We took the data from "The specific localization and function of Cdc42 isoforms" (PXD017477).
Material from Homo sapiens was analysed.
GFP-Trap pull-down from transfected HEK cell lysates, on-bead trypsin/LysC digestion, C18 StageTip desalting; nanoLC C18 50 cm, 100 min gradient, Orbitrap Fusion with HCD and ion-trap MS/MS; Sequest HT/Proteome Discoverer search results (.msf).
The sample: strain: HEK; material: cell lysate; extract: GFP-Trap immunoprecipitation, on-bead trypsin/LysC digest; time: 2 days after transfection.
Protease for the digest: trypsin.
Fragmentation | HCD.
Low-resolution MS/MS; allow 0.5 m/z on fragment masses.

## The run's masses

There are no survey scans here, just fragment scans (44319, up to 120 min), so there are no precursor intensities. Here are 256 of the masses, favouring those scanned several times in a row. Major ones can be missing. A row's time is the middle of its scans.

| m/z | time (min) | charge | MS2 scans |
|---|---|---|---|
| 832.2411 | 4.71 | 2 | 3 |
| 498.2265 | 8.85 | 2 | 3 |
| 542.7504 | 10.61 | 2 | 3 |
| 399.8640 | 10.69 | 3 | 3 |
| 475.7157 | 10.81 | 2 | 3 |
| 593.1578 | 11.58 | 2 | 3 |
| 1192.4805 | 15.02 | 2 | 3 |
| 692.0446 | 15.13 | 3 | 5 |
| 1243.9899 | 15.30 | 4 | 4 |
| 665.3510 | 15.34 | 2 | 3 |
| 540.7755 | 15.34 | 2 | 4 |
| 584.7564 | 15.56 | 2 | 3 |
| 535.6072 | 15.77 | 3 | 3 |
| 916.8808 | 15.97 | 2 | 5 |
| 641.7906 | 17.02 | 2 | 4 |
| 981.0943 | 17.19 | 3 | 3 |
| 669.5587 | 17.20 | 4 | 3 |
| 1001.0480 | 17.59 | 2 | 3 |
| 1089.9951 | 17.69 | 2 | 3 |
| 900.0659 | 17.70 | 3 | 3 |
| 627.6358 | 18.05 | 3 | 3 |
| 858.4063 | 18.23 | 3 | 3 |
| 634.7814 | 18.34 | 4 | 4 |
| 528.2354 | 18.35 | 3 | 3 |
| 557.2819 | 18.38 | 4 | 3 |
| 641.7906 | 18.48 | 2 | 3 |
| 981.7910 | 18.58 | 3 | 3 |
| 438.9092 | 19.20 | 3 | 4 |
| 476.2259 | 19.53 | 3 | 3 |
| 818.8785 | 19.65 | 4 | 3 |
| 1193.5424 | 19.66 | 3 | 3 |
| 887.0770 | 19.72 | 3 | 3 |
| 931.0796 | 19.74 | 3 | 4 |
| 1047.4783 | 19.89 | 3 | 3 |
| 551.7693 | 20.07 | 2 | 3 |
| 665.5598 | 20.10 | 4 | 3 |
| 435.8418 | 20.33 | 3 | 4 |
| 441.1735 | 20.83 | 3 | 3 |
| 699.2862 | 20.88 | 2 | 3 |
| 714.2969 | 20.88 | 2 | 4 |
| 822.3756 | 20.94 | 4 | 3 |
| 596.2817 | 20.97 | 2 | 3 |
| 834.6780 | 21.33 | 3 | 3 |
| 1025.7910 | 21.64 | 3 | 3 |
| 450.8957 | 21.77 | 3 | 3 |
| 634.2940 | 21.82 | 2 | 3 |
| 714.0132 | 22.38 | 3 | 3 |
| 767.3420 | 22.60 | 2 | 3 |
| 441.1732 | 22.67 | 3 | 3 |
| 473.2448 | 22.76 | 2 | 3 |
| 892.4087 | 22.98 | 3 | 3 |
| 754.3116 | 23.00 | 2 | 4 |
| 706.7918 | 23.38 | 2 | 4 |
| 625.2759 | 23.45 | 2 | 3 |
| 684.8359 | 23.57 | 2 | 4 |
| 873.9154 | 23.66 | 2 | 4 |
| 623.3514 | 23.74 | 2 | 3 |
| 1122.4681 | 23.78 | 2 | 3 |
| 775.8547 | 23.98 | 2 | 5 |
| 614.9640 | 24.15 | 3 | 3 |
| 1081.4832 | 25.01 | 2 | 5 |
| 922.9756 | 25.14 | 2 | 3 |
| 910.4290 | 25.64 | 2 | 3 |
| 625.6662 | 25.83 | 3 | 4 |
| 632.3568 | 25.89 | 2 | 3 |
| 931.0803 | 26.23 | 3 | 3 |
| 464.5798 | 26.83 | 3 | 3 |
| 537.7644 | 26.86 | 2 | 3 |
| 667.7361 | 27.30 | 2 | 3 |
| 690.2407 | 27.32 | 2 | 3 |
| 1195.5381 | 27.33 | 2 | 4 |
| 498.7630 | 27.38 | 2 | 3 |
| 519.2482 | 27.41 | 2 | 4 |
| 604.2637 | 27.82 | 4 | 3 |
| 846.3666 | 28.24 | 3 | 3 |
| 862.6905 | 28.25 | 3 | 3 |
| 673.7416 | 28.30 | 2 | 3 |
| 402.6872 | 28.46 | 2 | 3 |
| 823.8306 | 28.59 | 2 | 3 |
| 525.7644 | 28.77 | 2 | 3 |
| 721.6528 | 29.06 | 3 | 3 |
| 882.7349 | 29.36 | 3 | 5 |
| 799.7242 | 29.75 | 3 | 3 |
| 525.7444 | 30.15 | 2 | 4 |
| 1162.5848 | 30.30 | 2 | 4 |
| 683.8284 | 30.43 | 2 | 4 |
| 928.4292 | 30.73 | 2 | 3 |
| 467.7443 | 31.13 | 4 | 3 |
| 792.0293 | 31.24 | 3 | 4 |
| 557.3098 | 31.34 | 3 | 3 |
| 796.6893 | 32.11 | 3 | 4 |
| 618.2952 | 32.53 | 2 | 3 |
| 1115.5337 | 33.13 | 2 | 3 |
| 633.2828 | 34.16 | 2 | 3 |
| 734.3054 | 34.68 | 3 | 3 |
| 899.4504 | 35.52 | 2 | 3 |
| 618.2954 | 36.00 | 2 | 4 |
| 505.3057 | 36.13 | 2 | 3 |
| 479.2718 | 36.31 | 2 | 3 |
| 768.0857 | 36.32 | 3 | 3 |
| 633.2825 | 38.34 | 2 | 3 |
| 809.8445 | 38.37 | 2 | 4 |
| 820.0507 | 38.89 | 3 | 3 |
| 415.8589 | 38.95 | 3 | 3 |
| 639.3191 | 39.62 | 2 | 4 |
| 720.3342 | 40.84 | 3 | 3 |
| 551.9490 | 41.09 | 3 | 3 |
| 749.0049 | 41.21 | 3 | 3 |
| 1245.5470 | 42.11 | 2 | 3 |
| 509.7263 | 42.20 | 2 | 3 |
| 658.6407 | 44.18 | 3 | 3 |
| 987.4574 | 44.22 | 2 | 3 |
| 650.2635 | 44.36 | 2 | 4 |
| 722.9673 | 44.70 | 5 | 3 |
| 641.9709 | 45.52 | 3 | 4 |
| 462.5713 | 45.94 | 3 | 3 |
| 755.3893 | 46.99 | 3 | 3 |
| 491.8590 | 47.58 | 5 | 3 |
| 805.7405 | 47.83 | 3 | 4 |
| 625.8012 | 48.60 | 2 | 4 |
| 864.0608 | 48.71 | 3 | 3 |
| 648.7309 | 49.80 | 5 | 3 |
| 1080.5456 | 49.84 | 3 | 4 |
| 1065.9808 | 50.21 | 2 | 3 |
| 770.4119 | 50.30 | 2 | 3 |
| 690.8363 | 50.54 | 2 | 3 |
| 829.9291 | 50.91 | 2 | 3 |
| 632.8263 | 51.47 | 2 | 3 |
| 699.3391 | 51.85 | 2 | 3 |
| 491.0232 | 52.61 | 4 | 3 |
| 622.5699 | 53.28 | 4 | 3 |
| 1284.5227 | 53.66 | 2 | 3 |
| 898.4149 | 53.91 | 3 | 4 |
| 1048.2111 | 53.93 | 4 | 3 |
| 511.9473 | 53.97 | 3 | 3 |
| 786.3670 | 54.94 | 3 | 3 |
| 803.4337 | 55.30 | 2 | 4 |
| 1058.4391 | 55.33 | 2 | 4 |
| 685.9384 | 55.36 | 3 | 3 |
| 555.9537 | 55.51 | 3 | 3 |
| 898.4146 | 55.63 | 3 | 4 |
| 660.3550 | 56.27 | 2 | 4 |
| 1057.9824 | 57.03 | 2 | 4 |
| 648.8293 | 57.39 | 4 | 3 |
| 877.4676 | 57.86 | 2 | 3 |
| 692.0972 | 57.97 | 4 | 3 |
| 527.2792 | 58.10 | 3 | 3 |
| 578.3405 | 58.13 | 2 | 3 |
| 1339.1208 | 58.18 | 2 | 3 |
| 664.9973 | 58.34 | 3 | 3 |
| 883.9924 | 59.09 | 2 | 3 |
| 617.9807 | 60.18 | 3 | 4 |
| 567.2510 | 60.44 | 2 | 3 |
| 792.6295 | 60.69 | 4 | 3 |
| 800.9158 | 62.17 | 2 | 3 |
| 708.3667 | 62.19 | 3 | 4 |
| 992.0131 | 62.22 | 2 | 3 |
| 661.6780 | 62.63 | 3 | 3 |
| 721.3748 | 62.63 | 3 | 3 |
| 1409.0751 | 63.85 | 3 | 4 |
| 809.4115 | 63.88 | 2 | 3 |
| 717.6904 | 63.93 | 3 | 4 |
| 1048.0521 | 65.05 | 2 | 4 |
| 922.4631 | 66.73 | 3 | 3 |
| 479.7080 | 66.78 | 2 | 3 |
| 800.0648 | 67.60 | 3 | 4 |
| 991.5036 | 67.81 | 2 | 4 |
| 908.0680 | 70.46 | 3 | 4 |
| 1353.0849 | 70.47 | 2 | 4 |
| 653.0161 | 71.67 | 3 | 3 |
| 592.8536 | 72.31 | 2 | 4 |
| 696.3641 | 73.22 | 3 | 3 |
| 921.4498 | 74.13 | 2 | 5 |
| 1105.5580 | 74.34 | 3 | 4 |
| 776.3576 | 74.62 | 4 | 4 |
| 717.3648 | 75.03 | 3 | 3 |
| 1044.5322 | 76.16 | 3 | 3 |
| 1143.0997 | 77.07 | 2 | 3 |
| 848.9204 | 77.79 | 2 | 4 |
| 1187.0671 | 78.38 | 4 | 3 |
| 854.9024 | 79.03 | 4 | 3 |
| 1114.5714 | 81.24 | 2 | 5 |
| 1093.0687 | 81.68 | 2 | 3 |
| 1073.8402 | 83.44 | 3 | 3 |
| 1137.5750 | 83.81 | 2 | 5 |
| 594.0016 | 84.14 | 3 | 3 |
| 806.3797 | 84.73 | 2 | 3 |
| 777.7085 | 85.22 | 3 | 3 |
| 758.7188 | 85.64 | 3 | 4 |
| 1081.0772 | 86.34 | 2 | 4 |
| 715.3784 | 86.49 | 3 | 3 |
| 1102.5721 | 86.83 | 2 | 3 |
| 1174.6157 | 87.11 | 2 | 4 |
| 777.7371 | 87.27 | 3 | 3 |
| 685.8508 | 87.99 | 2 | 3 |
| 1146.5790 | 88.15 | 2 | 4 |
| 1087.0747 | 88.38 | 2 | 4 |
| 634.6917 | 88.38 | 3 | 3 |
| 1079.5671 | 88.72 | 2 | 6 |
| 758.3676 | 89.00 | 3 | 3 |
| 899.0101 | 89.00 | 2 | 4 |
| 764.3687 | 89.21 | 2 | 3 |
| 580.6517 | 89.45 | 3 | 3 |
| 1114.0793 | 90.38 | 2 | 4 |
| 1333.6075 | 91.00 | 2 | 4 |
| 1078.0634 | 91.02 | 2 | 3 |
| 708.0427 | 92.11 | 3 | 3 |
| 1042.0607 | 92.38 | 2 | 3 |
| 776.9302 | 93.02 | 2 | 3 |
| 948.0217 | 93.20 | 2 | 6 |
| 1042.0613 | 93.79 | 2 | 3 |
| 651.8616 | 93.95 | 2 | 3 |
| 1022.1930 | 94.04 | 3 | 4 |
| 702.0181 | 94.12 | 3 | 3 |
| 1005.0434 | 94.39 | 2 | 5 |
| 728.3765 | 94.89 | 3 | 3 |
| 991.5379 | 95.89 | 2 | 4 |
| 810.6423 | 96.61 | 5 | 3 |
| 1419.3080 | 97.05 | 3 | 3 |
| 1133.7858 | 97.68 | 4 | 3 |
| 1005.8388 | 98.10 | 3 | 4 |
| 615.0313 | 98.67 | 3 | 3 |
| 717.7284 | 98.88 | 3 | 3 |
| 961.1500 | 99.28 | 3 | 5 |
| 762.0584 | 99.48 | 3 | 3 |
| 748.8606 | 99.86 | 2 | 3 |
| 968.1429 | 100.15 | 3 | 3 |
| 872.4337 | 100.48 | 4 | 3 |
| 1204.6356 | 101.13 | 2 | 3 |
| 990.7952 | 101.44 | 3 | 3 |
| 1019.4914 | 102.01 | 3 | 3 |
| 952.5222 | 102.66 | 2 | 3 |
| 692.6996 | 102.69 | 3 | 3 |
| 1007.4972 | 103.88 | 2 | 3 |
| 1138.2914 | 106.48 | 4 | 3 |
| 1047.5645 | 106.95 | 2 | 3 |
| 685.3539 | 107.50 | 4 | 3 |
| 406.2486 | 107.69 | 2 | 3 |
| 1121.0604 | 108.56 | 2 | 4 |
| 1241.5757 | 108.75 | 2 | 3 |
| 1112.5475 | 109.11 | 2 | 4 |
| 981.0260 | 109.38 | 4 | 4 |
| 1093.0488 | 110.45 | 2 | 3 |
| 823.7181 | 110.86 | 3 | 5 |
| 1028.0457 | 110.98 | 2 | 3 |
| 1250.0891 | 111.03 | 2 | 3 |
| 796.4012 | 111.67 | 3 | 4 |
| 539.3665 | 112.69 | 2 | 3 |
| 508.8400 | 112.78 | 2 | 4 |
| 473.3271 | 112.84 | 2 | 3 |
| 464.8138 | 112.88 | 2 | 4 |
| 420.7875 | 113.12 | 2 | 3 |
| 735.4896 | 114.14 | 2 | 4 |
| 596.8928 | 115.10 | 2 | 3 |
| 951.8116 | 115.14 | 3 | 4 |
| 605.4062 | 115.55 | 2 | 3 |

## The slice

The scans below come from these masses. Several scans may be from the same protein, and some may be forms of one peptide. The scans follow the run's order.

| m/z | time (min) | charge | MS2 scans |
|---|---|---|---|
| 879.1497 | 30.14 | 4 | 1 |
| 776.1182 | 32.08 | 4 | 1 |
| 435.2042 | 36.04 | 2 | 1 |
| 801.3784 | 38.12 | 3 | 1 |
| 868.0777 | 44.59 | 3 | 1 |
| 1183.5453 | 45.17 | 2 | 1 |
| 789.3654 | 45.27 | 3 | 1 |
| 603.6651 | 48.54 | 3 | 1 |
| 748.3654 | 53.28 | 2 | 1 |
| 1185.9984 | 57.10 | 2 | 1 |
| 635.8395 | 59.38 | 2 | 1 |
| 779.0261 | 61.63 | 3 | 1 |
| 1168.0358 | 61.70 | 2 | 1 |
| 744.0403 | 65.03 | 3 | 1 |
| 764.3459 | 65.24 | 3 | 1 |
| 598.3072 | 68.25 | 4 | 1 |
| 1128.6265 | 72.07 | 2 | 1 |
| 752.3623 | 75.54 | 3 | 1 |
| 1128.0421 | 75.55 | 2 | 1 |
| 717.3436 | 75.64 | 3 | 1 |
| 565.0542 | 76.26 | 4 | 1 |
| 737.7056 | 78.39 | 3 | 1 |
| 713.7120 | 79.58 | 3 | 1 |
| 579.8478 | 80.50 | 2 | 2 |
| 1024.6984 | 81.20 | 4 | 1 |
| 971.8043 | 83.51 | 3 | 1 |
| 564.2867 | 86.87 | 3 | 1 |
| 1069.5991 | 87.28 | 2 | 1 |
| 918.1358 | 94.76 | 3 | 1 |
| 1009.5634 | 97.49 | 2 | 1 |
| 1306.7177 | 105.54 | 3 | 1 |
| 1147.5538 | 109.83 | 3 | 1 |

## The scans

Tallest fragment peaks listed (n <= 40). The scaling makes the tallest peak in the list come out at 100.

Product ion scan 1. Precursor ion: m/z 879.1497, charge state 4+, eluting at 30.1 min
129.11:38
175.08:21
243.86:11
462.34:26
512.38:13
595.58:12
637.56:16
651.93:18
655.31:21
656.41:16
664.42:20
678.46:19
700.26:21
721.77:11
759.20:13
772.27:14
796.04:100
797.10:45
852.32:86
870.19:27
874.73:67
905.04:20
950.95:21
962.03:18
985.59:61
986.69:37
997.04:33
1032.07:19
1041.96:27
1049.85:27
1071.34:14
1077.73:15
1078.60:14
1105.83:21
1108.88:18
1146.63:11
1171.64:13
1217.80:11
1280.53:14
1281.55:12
Peaks accounted for: 175.08 y1 +R; 462.34 y4 +SSL; 664.42 y6 +SD; 796.04 y14 2+; 985.59 y17 2+ +YSE; 1049.85 y18 2+ +K; 700.26 y18 3+; 1041.96 y27 3+; 655.31 b6; 651.93 b12 2+; 772.27 b14 2+ +LK; 962.03 b17 2+ +YSE; 874.73 prec-H2O 4+
Candidates:
* STNSHQSSTENELKYSEPRPWSSTDSDSSLR with an M+1 precursor (prob. 85%)
* none of these (prob. 15%)

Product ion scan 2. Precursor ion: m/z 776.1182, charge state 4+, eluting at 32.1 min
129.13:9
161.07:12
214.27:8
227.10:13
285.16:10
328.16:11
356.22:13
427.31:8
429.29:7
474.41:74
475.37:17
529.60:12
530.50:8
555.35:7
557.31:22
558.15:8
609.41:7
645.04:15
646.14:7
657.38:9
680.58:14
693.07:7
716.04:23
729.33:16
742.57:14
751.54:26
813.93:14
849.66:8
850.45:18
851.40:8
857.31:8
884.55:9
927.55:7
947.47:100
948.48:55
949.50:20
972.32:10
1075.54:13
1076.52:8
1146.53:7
Peaks accounted for: 850.45 y8; 947.47 y9 +P; 474.41 y9 2+; 1075.54 y10 +Q; 1146.53 y11 +A; 609.41 y12 2+ +A; 645.04 y13 2+ +A; 680.58 y14 2+ +A; 884.55 y19-H2O 2+; 161.07 a2; 716.04 y15 2+ or y22 3+; 742.57 y16-H2O 2+ or b14-H2O 2+; 751.54 y16 2+ or b14 2+; 851.40 y8 isotope; 948.48 y9 isotope; 1076.52 y10 isotope
Candidates:
* GMPETTQPDKQCGQVAAAAAAQPPASHGPER (prob. 90%)

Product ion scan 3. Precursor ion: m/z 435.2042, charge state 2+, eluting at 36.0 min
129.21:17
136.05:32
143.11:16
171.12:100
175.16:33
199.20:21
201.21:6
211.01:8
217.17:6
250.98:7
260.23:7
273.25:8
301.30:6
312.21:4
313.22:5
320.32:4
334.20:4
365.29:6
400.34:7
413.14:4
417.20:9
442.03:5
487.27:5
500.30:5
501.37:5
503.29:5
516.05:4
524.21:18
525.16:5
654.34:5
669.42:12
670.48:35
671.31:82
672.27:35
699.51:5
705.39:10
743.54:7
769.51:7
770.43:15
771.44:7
Peaks accounted for: 175.16 y1 +R; 524.21 y4 +CMD; 671.31 y5 +F; 770.43 y6 +V; 199.20 b2 +VV; 273.25 y2-NH3; 654.34 y5-NH3; 171.12 a2; 525.16 y4 isotope; 672.27 y5 isotope; 771.44 y6 isotope
Candidates:
* VVFCMDR (prob. 90%)

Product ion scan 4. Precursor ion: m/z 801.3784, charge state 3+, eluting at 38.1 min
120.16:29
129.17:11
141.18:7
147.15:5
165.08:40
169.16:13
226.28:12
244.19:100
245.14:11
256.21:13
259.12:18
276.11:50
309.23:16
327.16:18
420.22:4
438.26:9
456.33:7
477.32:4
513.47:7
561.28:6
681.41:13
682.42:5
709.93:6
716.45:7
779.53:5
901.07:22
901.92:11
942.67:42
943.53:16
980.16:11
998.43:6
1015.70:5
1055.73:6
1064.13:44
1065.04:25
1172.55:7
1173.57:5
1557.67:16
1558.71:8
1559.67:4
Peaks accounted for: 147.15 y1 +K; 244.19 y2 +P; 681.41 y6; 998.43 y9 +STE; 1172.55 y11 +SS; 980.16 y19 2+; 1015.70 y20 2+ +A; 1064.13 y21 2+ +P; 709.93 y21 3+; 276.11 b2 +FQ; 129.17 y1-H2O; 226.28 y2-H2O; 438.26 y4-H2O; 259.12 b2-NH3; 901.07 y17 2+ or b18-H2O 2+; 120.16 F immonium; 1173.57 y11 isotope
Candidates:
* FQPASAPAEDCISSSTEPKPDPK (prob. 90%)

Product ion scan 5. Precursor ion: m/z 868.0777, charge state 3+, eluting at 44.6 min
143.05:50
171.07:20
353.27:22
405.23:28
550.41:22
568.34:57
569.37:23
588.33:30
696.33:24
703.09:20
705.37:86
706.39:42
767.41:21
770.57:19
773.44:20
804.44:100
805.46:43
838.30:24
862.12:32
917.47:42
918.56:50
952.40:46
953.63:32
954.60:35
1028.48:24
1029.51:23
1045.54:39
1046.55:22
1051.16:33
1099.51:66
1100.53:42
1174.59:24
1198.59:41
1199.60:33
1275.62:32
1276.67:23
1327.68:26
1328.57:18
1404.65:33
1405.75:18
Peaks accounted for: 405.23 y4; 568.34 y5 +Y; 705.37 y6 +H; 353.27 y6 2+; 804.44 y7 +V; 917.47 y8 +I; 1045.54 y9 +Q; 1174.59 y10 +E; 1275.62 y11 +T; 1404.65 y12 +E; 703.09 y12 2+; 918.56 y16 2+; 1051.16 y19 2+ +GHA; 773.44 y21 3+ +SE; 171.07 b2 +GI; 696.33 b7; 767.41 b8 +A; 838.30 b9 +A; 952.40 b10 +N; 550.41 b11 2+ +F; 1198.59 b12 +V; 1327.68 b13 +E; 1028.48 y9-NH3; 770.57 b15-H2O 2+; 143.05 a2; 1099.51 b11 or b20 2+; 862.12 prec-H2O 3+; 569.37 y5 isotope; 706.39 y6 isotope; 805.46 y7 isotope; 1046.55 y9 isotope; 1199.60 b12 isotope; 1276.67 y11 isotope; 1328.57 b13 isotope; 1405.75 y12 isotope
Candidates:
* GIDSEGHAANFVETEQIVHYNGSK (prob. 99%)

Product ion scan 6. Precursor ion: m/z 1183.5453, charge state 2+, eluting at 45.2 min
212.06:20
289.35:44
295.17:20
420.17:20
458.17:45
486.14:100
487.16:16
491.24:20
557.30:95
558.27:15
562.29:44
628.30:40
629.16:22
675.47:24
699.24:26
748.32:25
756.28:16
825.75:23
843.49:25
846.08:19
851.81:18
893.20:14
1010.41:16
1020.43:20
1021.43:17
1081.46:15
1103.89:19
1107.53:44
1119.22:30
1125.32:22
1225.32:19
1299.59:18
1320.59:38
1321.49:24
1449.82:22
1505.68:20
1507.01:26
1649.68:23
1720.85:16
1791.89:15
Peaks accounted for: 289.35 y3 +GGR; 420.17 y4 +M; 491.24 y5 +A; 562.29 y6 +A; 675.47 y7 +L; 1020.43 y12; 1107.53 y13 +S; 1320.59 y16 +GGV; 1505.68 y19 +GGA; 1649.68 y21 +GS; 1720.85 y22 +A; 1791.89 y23 +A; 1119.22 y28 2+; 486.14 b5-H2O; 557.30 b6-H2O; 628.30 b7-H2O; 699.24 b8-H2O; 756.28 b9-H2O; 843.49 b10-H2O; 487.16 b5-H2O isotope; 558.27 b6-H2O isotope; 1321.49 y16 isotope
Candidates:
* EPGGYAAAGSGGAGGVSGGGSSLAAMGGR (prob. 99%)

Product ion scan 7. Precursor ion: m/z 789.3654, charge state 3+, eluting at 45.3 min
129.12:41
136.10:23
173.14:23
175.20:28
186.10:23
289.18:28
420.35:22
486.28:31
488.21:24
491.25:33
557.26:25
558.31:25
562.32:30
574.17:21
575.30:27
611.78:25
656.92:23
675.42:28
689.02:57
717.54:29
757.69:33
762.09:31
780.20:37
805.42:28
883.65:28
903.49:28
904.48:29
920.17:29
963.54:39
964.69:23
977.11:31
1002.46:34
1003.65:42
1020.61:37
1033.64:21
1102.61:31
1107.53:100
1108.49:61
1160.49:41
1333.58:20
Same neutral mass as scan 6, at another charge and at about the same time. Recurring here: that scan's y3, y4, y5, y6, y7, y12 and y13.
Peaks accounted for: 175.20 y1 +R; 289.18 y3 +GG; 420.35 y4 +M; 491.25 y5 +A; 562.32 y6 +A; 675.42 y7 +L; 963.54 y11; 1020.61 y12 +G; 1107.53 y13 +S; 575.30 b6; 488.21 b12 2+; 1160.49 b15 +AGG; 486.28 b5-H2O; 557.26 b6-H2O; 136.10 Y immonium; 964.69 y11 isotope; 1108.49 y13 isotope
Candidates:
* EPGGYAAAGSGGAGGVSGGGSSLAAMGGR (prob. 90%)

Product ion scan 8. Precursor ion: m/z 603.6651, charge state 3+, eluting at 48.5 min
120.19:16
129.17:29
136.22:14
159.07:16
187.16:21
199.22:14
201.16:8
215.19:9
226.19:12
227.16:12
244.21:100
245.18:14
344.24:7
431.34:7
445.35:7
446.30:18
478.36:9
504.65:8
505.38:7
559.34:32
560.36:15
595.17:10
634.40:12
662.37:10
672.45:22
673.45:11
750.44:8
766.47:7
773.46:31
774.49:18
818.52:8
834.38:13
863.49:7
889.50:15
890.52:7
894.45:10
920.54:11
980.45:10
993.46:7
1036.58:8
Peaks accounted for: 244.21 y2 +PK; 446.30 y4 +SD; 559.34 y5 +L; 672.45 y6 +I; 773.46 y7 +T; 920.54 y8 +F; 818.52 b7; 889.50 b8 +A; 445.35 b8 2+; 1036.58 b9 +F; 129.17 y1-H2O; 226.19 y2-H2O; 227.16 y2-NH3; 505.38 a4; 120.19 F immonium; 560.36 y5 isotope; 673.45 y6 isotope; 774.49 y7 isotope; 890.52 b8 isotope
Candidates:
* KFKEVGEAFTILSDPK (prob. 99%)

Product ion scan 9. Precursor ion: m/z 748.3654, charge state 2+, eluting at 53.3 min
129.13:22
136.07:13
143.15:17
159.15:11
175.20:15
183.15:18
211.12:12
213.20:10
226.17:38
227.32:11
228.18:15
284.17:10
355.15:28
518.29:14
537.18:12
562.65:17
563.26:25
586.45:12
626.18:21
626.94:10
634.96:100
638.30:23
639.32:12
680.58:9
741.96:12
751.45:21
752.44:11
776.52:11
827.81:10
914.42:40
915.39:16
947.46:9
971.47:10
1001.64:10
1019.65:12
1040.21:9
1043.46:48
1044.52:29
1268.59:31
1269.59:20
Peaks accounted for: 175.20 y1 +R; 537.18 y5; 638.30 y6 +T; 751.45 y7 +L; 914.42 y8 +Y; 1043.46 y9 +E; 586.45 y10 2+ +Q; 1268.59 y11 +P; 634.96 y11 2+; 228.18 b2 +LN; 211.12 b2-NH3; 136.07 Y immonium; 639.32 y6 isotope; 752.44 y7 isotope; 915.39 y8 isotope; 1044.52 y9 isotope; 1269.59 y11 isotope
Candidates:
* LNPQEYLTSTACR (prob. 90%)

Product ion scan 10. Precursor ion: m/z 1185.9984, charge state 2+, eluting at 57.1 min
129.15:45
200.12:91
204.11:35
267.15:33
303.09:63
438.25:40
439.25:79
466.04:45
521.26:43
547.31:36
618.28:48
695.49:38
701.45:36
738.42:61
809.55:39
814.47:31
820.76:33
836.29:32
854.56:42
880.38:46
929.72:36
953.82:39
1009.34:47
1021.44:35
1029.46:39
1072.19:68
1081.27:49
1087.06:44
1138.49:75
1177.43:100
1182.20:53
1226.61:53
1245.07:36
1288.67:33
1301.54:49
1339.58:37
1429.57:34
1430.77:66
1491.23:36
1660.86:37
Peaks accounted for: 439.25 y3 +YEK; 809.55 y6 +VRD; 880.38 y7 +A; 1009.34 y8 +E; 1138.49 y9 +E; 1301.54 y10 +Y; 1429.57 y11 +Q; 953.82 y15 2+; 200.12 b2 +AQ; 303.09 b3 +C; 466.04 b4 +Y; 129.15 y1-H2O
Candidates:
* AQCYMDTEQYEEAVRDYEK (prob. 90%)

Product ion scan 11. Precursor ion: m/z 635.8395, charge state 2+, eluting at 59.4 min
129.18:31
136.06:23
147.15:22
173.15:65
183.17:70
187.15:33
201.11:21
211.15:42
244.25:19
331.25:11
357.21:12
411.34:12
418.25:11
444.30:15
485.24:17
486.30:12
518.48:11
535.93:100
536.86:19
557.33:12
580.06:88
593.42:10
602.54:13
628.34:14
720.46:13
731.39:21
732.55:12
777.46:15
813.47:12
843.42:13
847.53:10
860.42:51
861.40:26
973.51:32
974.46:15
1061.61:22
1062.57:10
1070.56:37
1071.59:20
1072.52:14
Peaks accounted for: 147.15 y1 +K; 244.25 y2 +P; 331.25 y3 +S; 418.25 y4 +S; 628.34 y6 +PL; 731.39 y7 +C; 860.42 y8 +E; 973.51 y9 +L; 1070.56 y10 +P; 535.93 y10 2+; 201.11 b2 +SI; 411.34 b4 +PL; 129.18 y1-H2O; 357.21 y7-H2O 2+; 843.42 y8-NH3; 183.17 b2-H2O; 173.15 a2; 732.55 y7 isotope; 861.40 y8 isotope; 974.46 y9 isotope; 1071.59 y10 isotope
Candidates:
* SIPLECPLSSPK (prob. 90%)

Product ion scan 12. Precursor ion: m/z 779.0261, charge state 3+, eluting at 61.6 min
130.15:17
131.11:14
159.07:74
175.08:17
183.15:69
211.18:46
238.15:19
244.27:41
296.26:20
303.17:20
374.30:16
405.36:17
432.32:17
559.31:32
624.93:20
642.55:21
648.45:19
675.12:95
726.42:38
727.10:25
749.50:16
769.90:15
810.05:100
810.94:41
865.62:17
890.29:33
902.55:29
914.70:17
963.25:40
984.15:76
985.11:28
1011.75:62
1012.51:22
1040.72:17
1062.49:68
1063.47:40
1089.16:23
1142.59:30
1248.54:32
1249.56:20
Peaks accounted for: 175.08 y1 +R; 303.17 y2 +K; 432.32 y3 +E; 890.29 y7; 1062.49 y9 +GD; 1248.54 y10 +W; 624.93 y10 2+; 810.05 y13 2+ +PSW; 902.55 y15 2+ +GQ; 984.15 y16 2+ +Y; 1040.72 y17 2+ +L; 1089.16 y18 2+ +P; 726.42 y18 3+; 238.15 b3-H2O; 1063.47 y9 isotope; 1249.56 y10 isotope
Candidates:
* GTPLYGQPSWWGDDEVDEKR (prob. 99%)

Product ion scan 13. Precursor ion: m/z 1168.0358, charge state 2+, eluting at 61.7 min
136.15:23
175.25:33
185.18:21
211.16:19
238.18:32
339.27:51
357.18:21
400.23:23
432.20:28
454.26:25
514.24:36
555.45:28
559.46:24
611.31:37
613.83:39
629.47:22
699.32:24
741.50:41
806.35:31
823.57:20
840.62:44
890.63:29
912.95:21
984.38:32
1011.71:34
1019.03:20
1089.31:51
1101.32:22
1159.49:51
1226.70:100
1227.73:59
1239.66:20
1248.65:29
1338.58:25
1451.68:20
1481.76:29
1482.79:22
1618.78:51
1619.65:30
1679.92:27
The same neutral mass as scan 12, at another charge and at about the same time. The peaks in common include scan 12's y1, y3, y7, y10, y16 2+ and y18 2+.
Peaks accounted for: 175.25 y1 +R; 432.20 y3 +EK; 890.63 y7; 1248.65 y10 +WGD; 1618.78 y13 +PSW; 984.38 y16 2+ +YGQ; 1089.31 y18 2+ +PL; 629.47 y5-NH3; 238.18 b3-H2O; 699.32 b7-H2O; 1159.49 prec-H2O 2+; 136.15 Y immonium; 1619.65 y13 isotope
Candidates:
* GTPLYGQPSWWGDDEVDEKR (prob. 90%)

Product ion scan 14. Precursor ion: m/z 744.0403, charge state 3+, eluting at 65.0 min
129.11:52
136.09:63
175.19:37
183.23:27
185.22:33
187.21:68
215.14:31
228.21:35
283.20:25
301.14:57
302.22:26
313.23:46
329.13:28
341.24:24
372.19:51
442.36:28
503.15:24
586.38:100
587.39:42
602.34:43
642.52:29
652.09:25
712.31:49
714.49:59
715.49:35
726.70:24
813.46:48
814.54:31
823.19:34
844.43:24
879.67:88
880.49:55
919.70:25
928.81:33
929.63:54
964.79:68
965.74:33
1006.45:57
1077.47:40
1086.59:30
Peaks accounted for: 175.19 y1 +R; 602.34 y6; 844.43 y8 +EL; 1086.59 y11 +GGK; 652.09 y13 2+ +SE; 823.19 y16 2+ +ENV; 879.67 y17 2+ +L; 928.81 y18 2+ +V; 964.79 y19 2+ +A; 301.14 b3 +DGQ; 372.19 b4 +A; 283.20 b3-H2O
Candidates:
* DGQAVLENVSEGGKELPGCLGR with an M+2 precursor (prob. 90%)

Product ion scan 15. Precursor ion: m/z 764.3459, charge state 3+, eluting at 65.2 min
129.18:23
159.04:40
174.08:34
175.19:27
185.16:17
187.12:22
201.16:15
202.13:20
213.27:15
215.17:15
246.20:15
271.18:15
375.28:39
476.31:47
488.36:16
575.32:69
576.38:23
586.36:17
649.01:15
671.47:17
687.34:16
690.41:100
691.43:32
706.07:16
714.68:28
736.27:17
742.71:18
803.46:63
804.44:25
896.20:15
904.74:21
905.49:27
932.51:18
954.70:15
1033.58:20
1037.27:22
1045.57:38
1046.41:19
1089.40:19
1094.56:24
Peaks accounted for: 175.19 y1 +R; 375.28 y3 +SL; 476.31 y4 +T; 575.32 y5 +V; 690.41 y6 +D; 803.46 y7 +I; 932.51 y8 +E; 1033.58 y9 +T; 706.07 y13 2+; 1045.57 y19 2+; 1089.40 y20 2+ +S; 202.13 b2 +NS; 271.18 y2-NH3; 185.16 b2-NH3; 671.47 b13-H2O 2+; 174.08 a2; 736.27 b14-NH3 2+ or b14-H2O 2+; 576.38 y5 isotope; 691.43 y6 isotope; 804.44 y7 isotope
Candidates:
* NSCIVCNM[+15.9949]GHS[-18.0106]NTEIDVTSLR (prob. 30%)
* none of these (prob. 70%)

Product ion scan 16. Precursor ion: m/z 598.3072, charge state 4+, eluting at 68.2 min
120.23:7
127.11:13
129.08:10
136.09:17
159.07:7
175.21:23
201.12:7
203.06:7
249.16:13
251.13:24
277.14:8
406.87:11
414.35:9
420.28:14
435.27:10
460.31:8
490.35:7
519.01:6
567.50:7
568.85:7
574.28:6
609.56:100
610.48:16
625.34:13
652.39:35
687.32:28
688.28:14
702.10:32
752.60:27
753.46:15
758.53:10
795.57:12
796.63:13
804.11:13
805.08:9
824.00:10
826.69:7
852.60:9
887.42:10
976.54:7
Peaks accounted for: 175.21 y1 +R; 460.31 y4 +VSV; 609.56 y10 2+; 406.87 y10 3+; 702.10 y12 2+ +GQ; 752.60 y13 2+ +T; 804.11 y14 2+ +C; 251.13 b2 +LH; 414.35 b3 +Y; 687.32 b6 +GTD; 887.42 b8 +PC; 652.39 y6-H2O; 120.23 F immonium; 136.09 Y immonium; 688.28 b6 isotope
Candidates:
* LHYGTDPCTGQPFRFPLVSVR (prob. 90%)

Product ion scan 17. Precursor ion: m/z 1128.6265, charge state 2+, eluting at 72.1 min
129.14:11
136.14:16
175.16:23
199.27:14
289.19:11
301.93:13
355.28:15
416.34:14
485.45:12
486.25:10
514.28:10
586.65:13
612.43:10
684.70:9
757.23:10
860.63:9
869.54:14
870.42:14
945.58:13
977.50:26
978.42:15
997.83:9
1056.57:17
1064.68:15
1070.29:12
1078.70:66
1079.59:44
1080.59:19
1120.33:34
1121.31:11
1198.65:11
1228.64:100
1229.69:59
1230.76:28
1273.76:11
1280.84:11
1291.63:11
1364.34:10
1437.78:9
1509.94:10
Peaks accounted for: 416.34 y3 +RLK; 945.58 y8; 1273.76 y11 +KSL; 355.28 b3 +LLQ; 612.43 b5 +QE; 870.42 b7 +EE; 1198.65 b10 +IKS; 129.14 y1-H2O; 514.28 y4-NH3; 199.27 a2
Candidates:
* LLQQEEEIKSLTAEIDRLK (prob. 90%)

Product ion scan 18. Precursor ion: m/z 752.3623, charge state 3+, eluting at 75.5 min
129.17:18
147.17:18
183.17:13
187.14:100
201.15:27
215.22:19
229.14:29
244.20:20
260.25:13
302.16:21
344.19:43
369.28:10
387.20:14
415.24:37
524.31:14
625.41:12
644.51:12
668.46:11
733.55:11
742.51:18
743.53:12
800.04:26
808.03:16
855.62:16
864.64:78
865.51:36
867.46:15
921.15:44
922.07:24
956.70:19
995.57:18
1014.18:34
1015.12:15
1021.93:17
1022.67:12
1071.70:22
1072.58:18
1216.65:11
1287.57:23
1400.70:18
Peaks accounted for: 147.17 y1 +K; 260.25 y2 +I; 524.31 y4 +TY; 867.46 y7 +LDD; 995.57 y8 +K; 864.64 y15 2+; 921.15 y16 2+ +I; 956.70 y17 2+ +A; 1014.18 y18 2+ +D; 1071.70 y19 2+ +D; 229.14 b2 +LD; 344.19 b3 +D; 415.24 b4 +A; 129.17 y1-H2O; 733.55 y13-H2O 2+; 855.62 y15-H2O 2+; 201.15 a2; 742.51 y13 2+ or b14-H2O 2+; 800.04 y14 2+ or b15-H2O 2+
Candidates:
* LDDAIEDCTNAVKLDDTYIK (prob. 90%)

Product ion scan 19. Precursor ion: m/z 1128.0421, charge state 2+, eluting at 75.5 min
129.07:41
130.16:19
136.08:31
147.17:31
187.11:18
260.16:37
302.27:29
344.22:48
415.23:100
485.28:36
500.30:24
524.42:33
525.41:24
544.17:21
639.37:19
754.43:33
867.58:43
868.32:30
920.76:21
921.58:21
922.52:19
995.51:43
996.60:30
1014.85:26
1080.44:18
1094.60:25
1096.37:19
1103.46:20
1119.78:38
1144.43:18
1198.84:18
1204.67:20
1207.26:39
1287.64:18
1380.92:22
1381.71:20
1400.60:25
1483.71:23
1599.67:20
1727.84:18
The same neutral mass as scan 18, at another charge and at about the same time. Recurring here: scan 18's b3, b4, y1, y2, y4, y7 and y8.
Peaks accounted for: 147.17 y1 +K; 260.16 y2 +I; 524.42 y4 +TY; 754.43 y6 +DD; 867.58 y7 +L; 995.51 y8 +K; 1094.60 y9 +V; 1380.92 y12 +TNA; 1727.84 y15 +EDC; 344.22 b3 +LDD; 415.23 b4 +A; 129.07 y1-H2O; 1144.43 b11-NH3; 1599.67 b15-NH3; 500.30 a5; 639.37 y5 or b6-H2O; 1483.71 y13 or b14-H2O; 136.08 Y immonium; 996.60 y8 isotope
Candidates:
* LDDAIEDCTNAVKLDDTYIK (prob. 90%)

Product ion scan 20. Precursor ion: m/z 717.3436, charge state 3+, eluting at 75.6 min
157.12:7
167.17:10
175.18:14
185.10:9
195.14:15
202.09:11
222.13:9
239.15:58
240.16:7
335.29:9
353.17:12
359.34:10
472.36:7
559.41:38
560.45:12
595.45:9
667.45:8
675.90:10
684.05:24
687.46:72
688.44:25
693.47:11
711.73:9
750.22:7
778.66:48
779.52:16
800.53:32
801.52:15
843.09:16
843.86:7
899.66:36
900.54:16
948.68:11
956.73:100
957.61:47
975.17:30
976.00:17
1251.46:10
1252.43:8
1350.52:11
Peaks accounted for: 175.18 y1 +R; 359.34 y3 +LA; 472.36 y4 +L; 559.41 y5 +S; 687.46 y6 +Q; 800.53 y7 +I; 899.66 y8 +V; 693.47 y12 2+; 750.22 y13 2+ +L; 975.17 y17 2+; 202.09 b2 +SN; 1251.46 b11; 1350.52 b12 +V; 675.90 b12 2+; 157.12 y1-H2O; 185.10 b2-NH3; 711.73 prec-H2O 3+; 560.45 y5 isotope; 688.44 y6 isotope; 900.54 y8 isotope; 1252.43 b11 isotope
Candidates:
* SNCM[+15.9949]D[-18.0106]CLDRTNVIQSLLAR (prob. 35%)
* none of these (prob. 65%)

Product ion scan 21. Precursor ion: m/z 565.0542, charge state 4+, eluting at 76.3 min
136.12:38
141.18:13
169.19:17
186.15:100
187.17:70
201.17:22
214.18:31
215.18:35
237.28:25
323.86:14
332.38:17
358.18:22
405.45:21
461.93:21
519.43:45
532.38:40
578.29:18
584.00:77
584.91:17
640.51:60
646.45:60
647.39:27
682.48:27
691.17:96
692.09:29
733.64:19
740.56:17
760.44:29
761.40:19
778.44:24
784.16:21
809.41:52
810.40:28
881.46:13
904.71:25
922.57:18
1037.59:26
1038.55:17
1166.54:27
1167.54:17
Peaks accounted for: 532.38 y5; 646.45 y6 +N; 323.86 y6 2+; 809.41 y7 +Y; 405.45 y7 2+; 922.57 y8 +L; 461.93 y8 2+; 1037.59 y9 +D; 519.43 y9 2+; 1166.54 y10 +E; 584.00 y10 2+; 640.51 y11 2+ +L; 691.17 y12 2+ +T; 740.56 y13 2+ +V; 784.16 y14 2+ +S; 904.71 y16 2+ +QL; 214.18 b2 +NV; 578.29 b5 +VHQ; 778.44 b7 +LS; 760.44 b7-H2O; 186.15 a2; 136.12 Y immonium; 647.39 y6 isotope; 810.40 y7 isotope; 1038.55 y9 isotope; 1167.54 y10 isotope
Candidates:
* NVVHQLSVTLEDLYNGATRK (prob. 99%)

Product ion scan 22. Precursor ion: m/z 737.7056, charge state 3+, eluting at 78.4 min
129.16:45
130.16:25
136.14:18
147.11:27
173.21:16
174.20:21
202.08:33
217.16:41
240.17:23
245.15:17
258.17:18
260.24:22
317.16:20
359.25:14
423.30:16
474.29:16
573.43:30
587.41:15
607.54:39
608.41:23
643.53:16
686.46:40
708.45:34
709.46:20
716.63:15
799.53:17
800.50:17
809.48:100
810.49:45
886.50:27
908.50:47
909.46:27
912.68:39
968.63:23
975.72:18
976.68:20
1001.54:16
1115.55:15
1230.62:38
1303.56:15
Peaks accounted for: 147.11 y1 +K; 260.24 y2 +L; 607.54 y5 +FEA; 708.45 y6 +T; 809.48 y7 +T; 908.50 y8 +V; 202.08 b2 +NS; 317.16 b3 +D; 800.50 b7; 573.43 b10 2+ +TED; 1303.56 b12 +SA; 976.68 b18 2+; 129.16 y1-H2O; 643.53 b12-H2O 2+; 174.20 a2; 709.46 y6 isotope; 810.49 y7 isotope; 909.46 y8 isotope
Candidates:
* NSDIEKITEDSAVTTFEALK (prob. 99%)

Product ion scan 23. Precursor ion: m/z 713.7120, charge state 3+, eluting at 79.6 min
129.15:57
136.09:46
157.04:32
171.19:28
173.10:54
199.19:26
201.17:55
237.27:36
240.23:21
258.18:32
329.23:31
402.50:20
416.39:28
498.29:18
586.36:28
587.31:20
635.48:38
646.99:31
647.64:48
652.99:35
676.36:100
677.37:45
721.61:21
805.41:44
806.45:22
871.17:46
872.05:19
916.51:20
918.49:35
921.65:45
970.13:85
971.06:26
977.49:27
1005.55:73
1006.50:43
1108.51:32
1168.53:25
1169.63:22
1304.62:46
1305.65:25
Peaks accounted for: 676.36 y6; 977.49 y9 +STL; 1108.51 y10 +M; 1304.62 y12 +PV; 652.99 y12 2+; 721.61 y13 2+ +H; 871.17 y16 2+ +SLV; 921.65 y17 2+ +T; 970.13 y18 2+ +P; 646.99 y18 3+; 201.17 b2 +LS; 129.15 y1-H2O; 173.10 a2; 677.37 y6 isotope; 1305.65 y12 isotope
Candidates:
* LSPTSLVHPVMSTLPELSCK (prob. 90%)

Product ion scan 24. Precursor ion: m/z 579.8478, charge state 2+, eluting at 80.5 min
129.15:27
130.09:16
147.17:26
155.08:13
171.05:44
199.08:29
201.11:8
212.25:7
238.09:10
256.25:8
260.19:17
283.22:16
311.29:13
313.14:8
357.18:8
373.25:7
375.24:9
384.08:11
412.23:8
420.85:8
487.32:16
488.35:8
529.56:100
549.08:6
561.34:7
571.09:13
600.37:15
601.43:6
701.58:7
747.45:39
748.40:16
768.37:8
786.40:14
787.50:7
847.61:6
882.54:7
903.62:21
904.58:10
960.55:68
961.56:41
Peaks accounted for: 147.17 y1 +K; 260.19 y2 +L; 373.25 y3 +L; 487.32 y4 +N; 600.37 y5 +L; 747.45 y6 +F; 903.62 y8 +GV; 960.55 y9 +G; 529.56 y10 2+ +P; 199.08 b2 +TP; 256.25 b3 +G; 313.14 b4 +G; 412.23 b5 +V; 786.40 b8 +FLN; 129.15 y1-H2O; 238.09 b3-H2O; 768.37 b8-H2O; 882.54 b9-NH3; 171.05 a2; 571.09 prec-H2O 2+; 601.43 y5 isotope; 748.40 y6 isotope; 787.50 b8 isotope; 904.58 y8 isotope; 961.56 y9 isotope
Candidates:
* TPGGVFLNLLK (prob. 99%)

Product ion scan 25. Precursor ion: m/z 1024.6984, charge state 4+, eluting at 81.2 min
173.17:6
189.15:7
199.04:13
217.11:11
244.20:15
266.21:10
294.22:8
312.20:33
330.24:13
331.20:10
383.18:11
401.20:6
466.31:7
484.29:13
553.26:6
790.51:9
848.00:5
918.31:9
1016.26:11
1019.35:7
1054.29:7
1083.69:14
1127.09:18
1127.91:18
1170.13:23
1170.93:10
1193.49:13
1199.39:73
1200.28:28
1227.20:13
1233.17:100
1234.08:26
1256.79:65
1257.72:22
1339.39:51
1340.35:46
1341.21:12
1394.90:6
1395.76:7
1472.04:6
Peaks accounted for: no assignments
Candidates: unidentified

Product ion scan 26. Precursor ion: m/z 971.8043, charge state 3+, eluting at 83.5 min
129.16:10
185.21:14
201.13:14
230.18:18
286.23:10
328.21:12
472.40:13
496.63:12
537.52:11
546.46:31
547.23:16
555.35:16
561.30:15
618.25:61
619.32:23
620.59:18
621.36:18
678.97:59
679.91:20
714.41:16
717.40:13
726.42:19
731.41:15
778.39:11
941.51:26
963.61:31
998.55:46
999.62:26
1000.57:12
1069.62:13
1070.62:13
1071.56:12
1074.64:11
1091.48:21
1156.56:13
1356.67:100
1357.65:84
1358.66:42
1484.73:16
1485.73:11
Peaks accounted for: 561.30 y5; 618.25 y6 +G; 731.41 y7 +L; 941.51 y9 +PL; 998.55 y10 +G; 1069.62 y11 +A; 1156.56 y12 +S; 1356.67 y14 +PC; 678.97 y14 2+; 1484.73 y16 +GA; 230.18 b2 +QT; 778.39 b8; 555.35 b11 2+ +MTV; 714.41 y15 2+ or y7-NH3; 1091.48 b11-H2O or b23 2+; 619.32 y6 isotope; 999.62 y10 isotope; 1357.65 y14 isotope
Candidates:
* QTSATSTTMTVM[+15.9949]ATGAPCSAGPLLGPSMAR with an M+1 precursor (prob. 55%)
* QTSATSTTM[+15.9949]TVMATGAPCSAGPLLGPSMAR with an M+1 precursor (prob. 30%)

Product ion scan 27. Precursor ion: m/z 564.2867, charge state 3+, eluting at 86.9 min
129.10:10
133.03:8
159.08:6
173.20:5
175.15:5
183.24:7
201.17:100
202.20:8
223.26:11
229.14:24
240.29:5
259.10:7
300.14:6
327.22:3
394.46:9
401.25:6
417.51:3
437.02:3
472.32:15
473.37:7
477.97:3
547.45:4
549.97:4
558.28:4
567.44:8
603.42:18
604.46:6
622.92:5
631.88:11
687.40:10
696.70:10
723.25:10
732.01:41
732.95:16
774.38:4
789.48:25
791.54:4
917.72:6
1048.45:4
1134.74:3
Peaks accounted for: 175.15 y1 +R; 472.32 y4 +AII; 603.42 y5 +M; 789.48 y6 +W; 567.44 y9 2+ +SEK; 631.88 y10 2+ +E; 696.70 y11 2+ +E; 732.01 y12 2+ +A; 229.14 b2 +DL; 300.14 b3 +A; 558.28 b5 +EE; 774.38 b7 +SE; 622.92 y10-H2O 2+; 687.40 y11-H2O 2+; 201.17 a2; 159.08 W immonium; 604.46 y5 isotope
Candidates:
* DLAEESEKWMAIIR (prob. 99%)

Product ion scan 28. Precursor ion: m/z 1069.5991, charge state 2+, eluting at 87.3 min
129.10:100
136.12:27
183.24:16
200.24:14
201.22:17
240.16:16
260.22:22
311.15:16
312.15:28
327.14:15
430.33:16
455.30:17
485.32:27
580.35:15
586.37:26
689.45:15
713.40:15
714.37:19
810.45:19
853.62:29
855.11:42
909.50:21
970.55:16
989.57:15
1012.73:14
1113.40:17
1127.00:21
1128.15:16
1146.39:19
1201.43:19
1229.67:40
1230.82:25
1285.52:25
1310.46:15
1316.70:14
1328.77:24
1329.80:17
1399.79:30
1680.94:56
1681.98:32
Peaks accounted for: 260.22 y2 +IK; 430.33 y4 +AV; 853.62 y8; 1229.67 y12; 1328.77 y13 +V; 1399.79 y14 +A; 1680.94 y17 +PLA; 201.22 b2 +[+42.0106]-AS; 810.45 b8; 909.50 b9 +V; 1285.52 b13; 855.11 b17 2+; 129.10 y1-H2O; 312.15 b3-H2O; 1230.82 y12 isotope; 1329.80 y13 isotope; 1681.98 y17 isotope
Candidates:
* [+42.0106]-ASEKPLAAVTCTAPVNIAVIK (prob. 90%)

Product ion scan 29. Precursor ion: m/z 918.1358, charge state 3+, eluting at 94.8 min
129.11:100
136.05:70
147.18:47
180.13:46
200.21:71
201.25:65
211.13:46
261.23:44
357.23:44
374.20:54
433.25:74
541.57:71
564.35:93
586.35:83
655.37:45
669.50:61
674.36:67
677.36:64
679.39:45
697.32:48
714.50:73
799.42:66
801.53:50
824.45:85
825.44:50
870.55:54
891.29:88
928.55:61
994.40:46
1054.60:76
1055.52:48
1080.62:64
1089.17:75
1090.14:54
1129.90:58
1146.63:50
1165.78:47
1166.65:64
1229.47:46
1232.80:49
Peaks accounted for: 433.25 y4; 564.35 y5 +M; 677.36 y6 +I; 824.45 y7 +F; 994.40 y9 +GL; 1165.78 y11 +NG; 200.21 b2 +KA; 799.42 b7; 928.55 b8 +E; 825.44 y7 isotope
Candidates:
* KAIELLMETAEVEQNGGLFIMNGSR with an M+2 precursor (prob. 90%)

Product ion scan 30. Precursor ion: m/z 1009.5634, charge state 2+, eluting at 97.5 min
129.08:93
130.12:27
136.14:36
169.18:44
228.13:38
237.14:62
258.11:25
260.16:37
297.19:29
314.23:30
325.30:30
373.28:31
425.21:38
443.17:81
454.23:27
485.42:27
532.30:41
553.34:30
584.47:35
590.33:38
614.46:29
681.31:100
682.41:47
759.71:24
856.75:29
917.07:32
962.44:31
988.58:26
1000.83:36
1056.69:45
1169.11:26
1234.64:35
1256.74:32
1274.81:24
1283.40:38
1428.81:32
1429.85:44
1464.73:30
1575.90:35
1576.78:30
Peaks accounted for: 260.16 y2 +IK; 373.28 y3 +I; 614.46 y5 +LQ; 1056.69 y9; 1256.74 y11 +SL; 1428.81 y13 +GD; 1575.90 y14 +F; 917.07 y16 2+ +KE; 314.23 b3 +ANK; 443.17 b4 +E; 590.33 b5 +F; 962.44 b9; 759.71 b14 2+; 129.08 y1-H2O; 297.19 b3-NH3; 425.21 b4-H2O; 1000.83 prec-H2O 2+; 1576.78 y14 isotope
Candidates:
* ANKEFGDSLSLEILQIIK (prob. 99%)

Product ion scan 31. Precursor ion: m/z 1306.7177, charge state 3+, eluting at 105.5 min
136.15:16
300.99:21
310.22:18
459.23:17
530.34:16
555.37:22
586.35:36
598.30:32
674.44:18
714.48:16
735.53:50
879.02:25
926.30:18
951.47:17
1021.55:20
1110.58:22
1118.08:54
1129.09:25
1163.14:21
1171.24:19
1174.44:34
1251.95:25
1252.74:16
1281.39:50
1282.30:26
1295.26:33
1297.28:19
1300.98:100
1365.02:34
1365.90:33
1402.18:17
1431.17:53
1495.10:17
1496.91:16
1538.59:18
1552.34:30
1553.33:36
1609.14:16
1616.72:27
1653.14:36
Peaks accounted for: 310.22 y2 +YK; 735.53 y12 2+; 1118.08 y19 2+; 1174.44 y20 2+ +L; 1281.39 y22 2+ +TI; 1431.17 y25 2+ +ALD; 1495.10 y26 2+ +E; 1552.34 y27 2+ +L; 300.99 b3 +EGN; 459.23 b5 +AS; 598.30 b7-NH3; 1110.58 b12-H2O; 674.44 a8; 136.15 Y immonium
Candidates:
* EGNASGVSLLEALDTILPPTRPTDKPLRLPLQDVYK with an M+1 precursor (prob. 35%)
* none of these (prob. 65%)

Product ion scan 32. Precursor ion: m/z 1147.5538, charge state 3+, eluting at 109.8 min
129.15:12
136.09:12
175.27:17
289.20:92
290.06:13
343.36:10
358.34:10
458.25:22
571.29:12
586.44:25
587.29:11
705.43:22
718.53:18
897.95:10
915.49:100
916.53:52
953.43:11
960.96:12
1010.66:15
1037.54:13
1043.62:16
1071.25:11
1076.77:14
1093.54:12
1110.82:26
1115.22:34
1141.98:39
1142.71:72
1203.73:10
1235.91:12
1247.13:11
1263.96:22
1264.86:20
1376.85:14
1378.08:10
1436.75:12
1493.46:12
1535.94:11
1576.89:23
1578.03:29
Peaks accounted for: 175.27 y1 +R; 289.20 y2 +N; 705.43 y6; 915.49 y8 +PI; 1043.62 y9 +K; 586.44 y10 2+ +Q; 1076.77 y28 3+; 343.36 b3 +RGE; 458.25 b4 +D; 571.29 b5 +L; 718.53 b6 +F; 1263.96 b22 2+; 1576.89 b28 2+; 129.15 a1; 1141.98 prec-H2O 3+; 916.53 y8 isotope
Candidates:
* RGEDLFMCM[+15.9949]D[-18.0106]IQLVEALCGFQKPISTLDNR (prob. 15%)
* RGEDLFMCM[+15.9949]DIQLVE[-18.0106]ALCGFQKPISTLDNR (prob. 10%)
* RGEDLFM[+15.9949]CMD[-18.0106]IQLVEALCGFQKPISTLDNR (prob. 5%)
* none of these (prob. 70%)

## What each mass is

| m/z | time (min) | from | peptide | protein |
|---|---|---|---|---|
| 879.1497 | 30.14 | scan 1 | STNSHQSSTENELKYSEPRPWSSTDSDSSLR with an M+1 precursor | R3HDM1 |
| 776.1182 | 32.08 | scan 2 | GMPETTQPDKQCGQVAAAAAAQPPASHGPER | BAG3 |
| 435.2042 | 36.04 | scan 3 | VVFCMDR | DNAJC7 |
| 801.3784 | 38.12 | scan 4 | FQPASAPAEDCISSSTEPKPDPK | CKAP5 |
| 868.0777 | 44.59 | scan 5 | GIDSEGHAANFVETEQIVHYNGSK | SACM1L |
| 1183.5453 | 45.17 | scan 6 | EPGGYAAAGSGGAGGVSGGGSSLAAMGGR | GATA6 |
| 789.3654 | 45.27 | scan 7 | EPGGYAAAGSGGAGGVSGGGSSLAAMGGR | GATA6 |
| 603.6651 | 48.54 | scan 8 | KFKEVGEAFTILSDPK | DNAJC7 |
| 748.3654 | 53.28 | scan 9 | LNPQEYLTSTACR | SMARCC1 (or a close relative) |
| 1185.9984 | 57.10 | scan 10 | AQCYMDTEQYEEAVRDYEK | DNAJC7 |
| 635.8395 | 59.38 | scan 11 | SIPLECPLSSPK | AKAP1 |
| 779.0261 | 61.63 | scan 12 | GTPLYGQPSWWGDDEVDEKR | CEP170 |
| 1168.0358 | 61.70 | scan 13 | GTPLYGQPSWWGDDEVDEKR | CEP170 |
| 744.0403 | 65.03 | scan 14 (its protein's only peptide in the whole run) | DGQAVLENVSEGGKELPGCLGR with an M+2 precursor | RENBP (rests on one peptide) |
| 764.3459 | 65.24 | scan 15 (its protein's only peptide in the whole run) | NSCIVCNM[+15.9949]GHS[-18.0106]NTEIDVTSLR (only a guess) | AHCYL1, if the peptide is right (rests on one peptide) |
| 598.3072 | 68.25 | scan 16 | LHYGTDPCTGQPFRFPLVSVR | FLAD1 |
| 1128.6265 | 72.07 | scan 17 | LLQQEEEIKSLTAEIDRLK | RARS1 |
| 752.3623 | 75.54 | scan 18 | LDDAIEDCTNAVKLDDTYIK | DNAJC7 |
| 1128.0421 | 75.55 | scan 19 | LDDAIEDCTNAVKLDDTYIK | DNAJC7 |
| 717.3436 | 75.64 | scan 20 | SNCM[+15.9949]D[-18.0106]CLDRTNVIQSLLAR (only a guess) | SACM1L, if the peptide is right |
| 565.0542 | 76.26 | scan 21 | NVVHQLSVTLEDLYNGATRK | DNAJA1 |
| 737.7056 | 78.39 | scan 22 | NSDIEKITEDSAVTTFEALK | RNF220 |
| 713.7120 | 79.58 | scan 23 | LSPTSLVHPVMSTLPELSCK | LIMD1 |
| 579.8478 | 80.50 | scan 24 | TPGGVFLNLLK | PHAX |
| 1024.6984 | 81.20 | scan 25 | unassigned | - |
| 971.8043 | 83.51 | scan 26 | QTSATSTTMTVM[+15.9949]ATGAPCSAGPLLGPSMAR with an M+1 precursor (site uncertain) | HCFC1 |
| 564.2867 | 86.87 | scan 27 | DLAEESEKWMAIIR | KHNYN |
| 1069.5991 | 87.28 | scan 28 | [+42.0106]-ASEKPLAAVTCTAPVNIAVIK | MVD |
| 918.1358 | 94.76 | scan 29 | KAIELLMETAEVEQNGGLFIMNGSR with an M+2 precursor | PHAX |
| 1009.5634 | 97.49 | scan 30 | ANKEFGDSLSLEILQIIK | SRP68 |
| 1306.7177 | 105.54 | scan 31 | EGNASGVSLLEALDTILPPTRPTDKPLRLPLQDVYK with an M+1 precursor (only a guess) | EEF1A2, if the peptide is right |
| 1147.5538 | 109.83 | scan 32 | RGEDLFMCM[+15.9949]D[-18.0106]IQLVEALCGFQKPISTLDNR (only a guess) | DNAJA1, if the peptide is right |

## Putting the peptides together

- Scans 3, 8, 10, 18 and 19: 4 peptides of DnaJ homolog subfamily C member 7 (DNAJC7, Q99615). These scans cover residues 161-167, 310-329, 335-353 and 427-442 of its 494 residues.
- Scans 24 and 29: 2 peptides of Phosphorylated adapter RNA export protein (PHAX, Q9H814). These scans cover residues 257-281 and 284-294 of its 394 residues.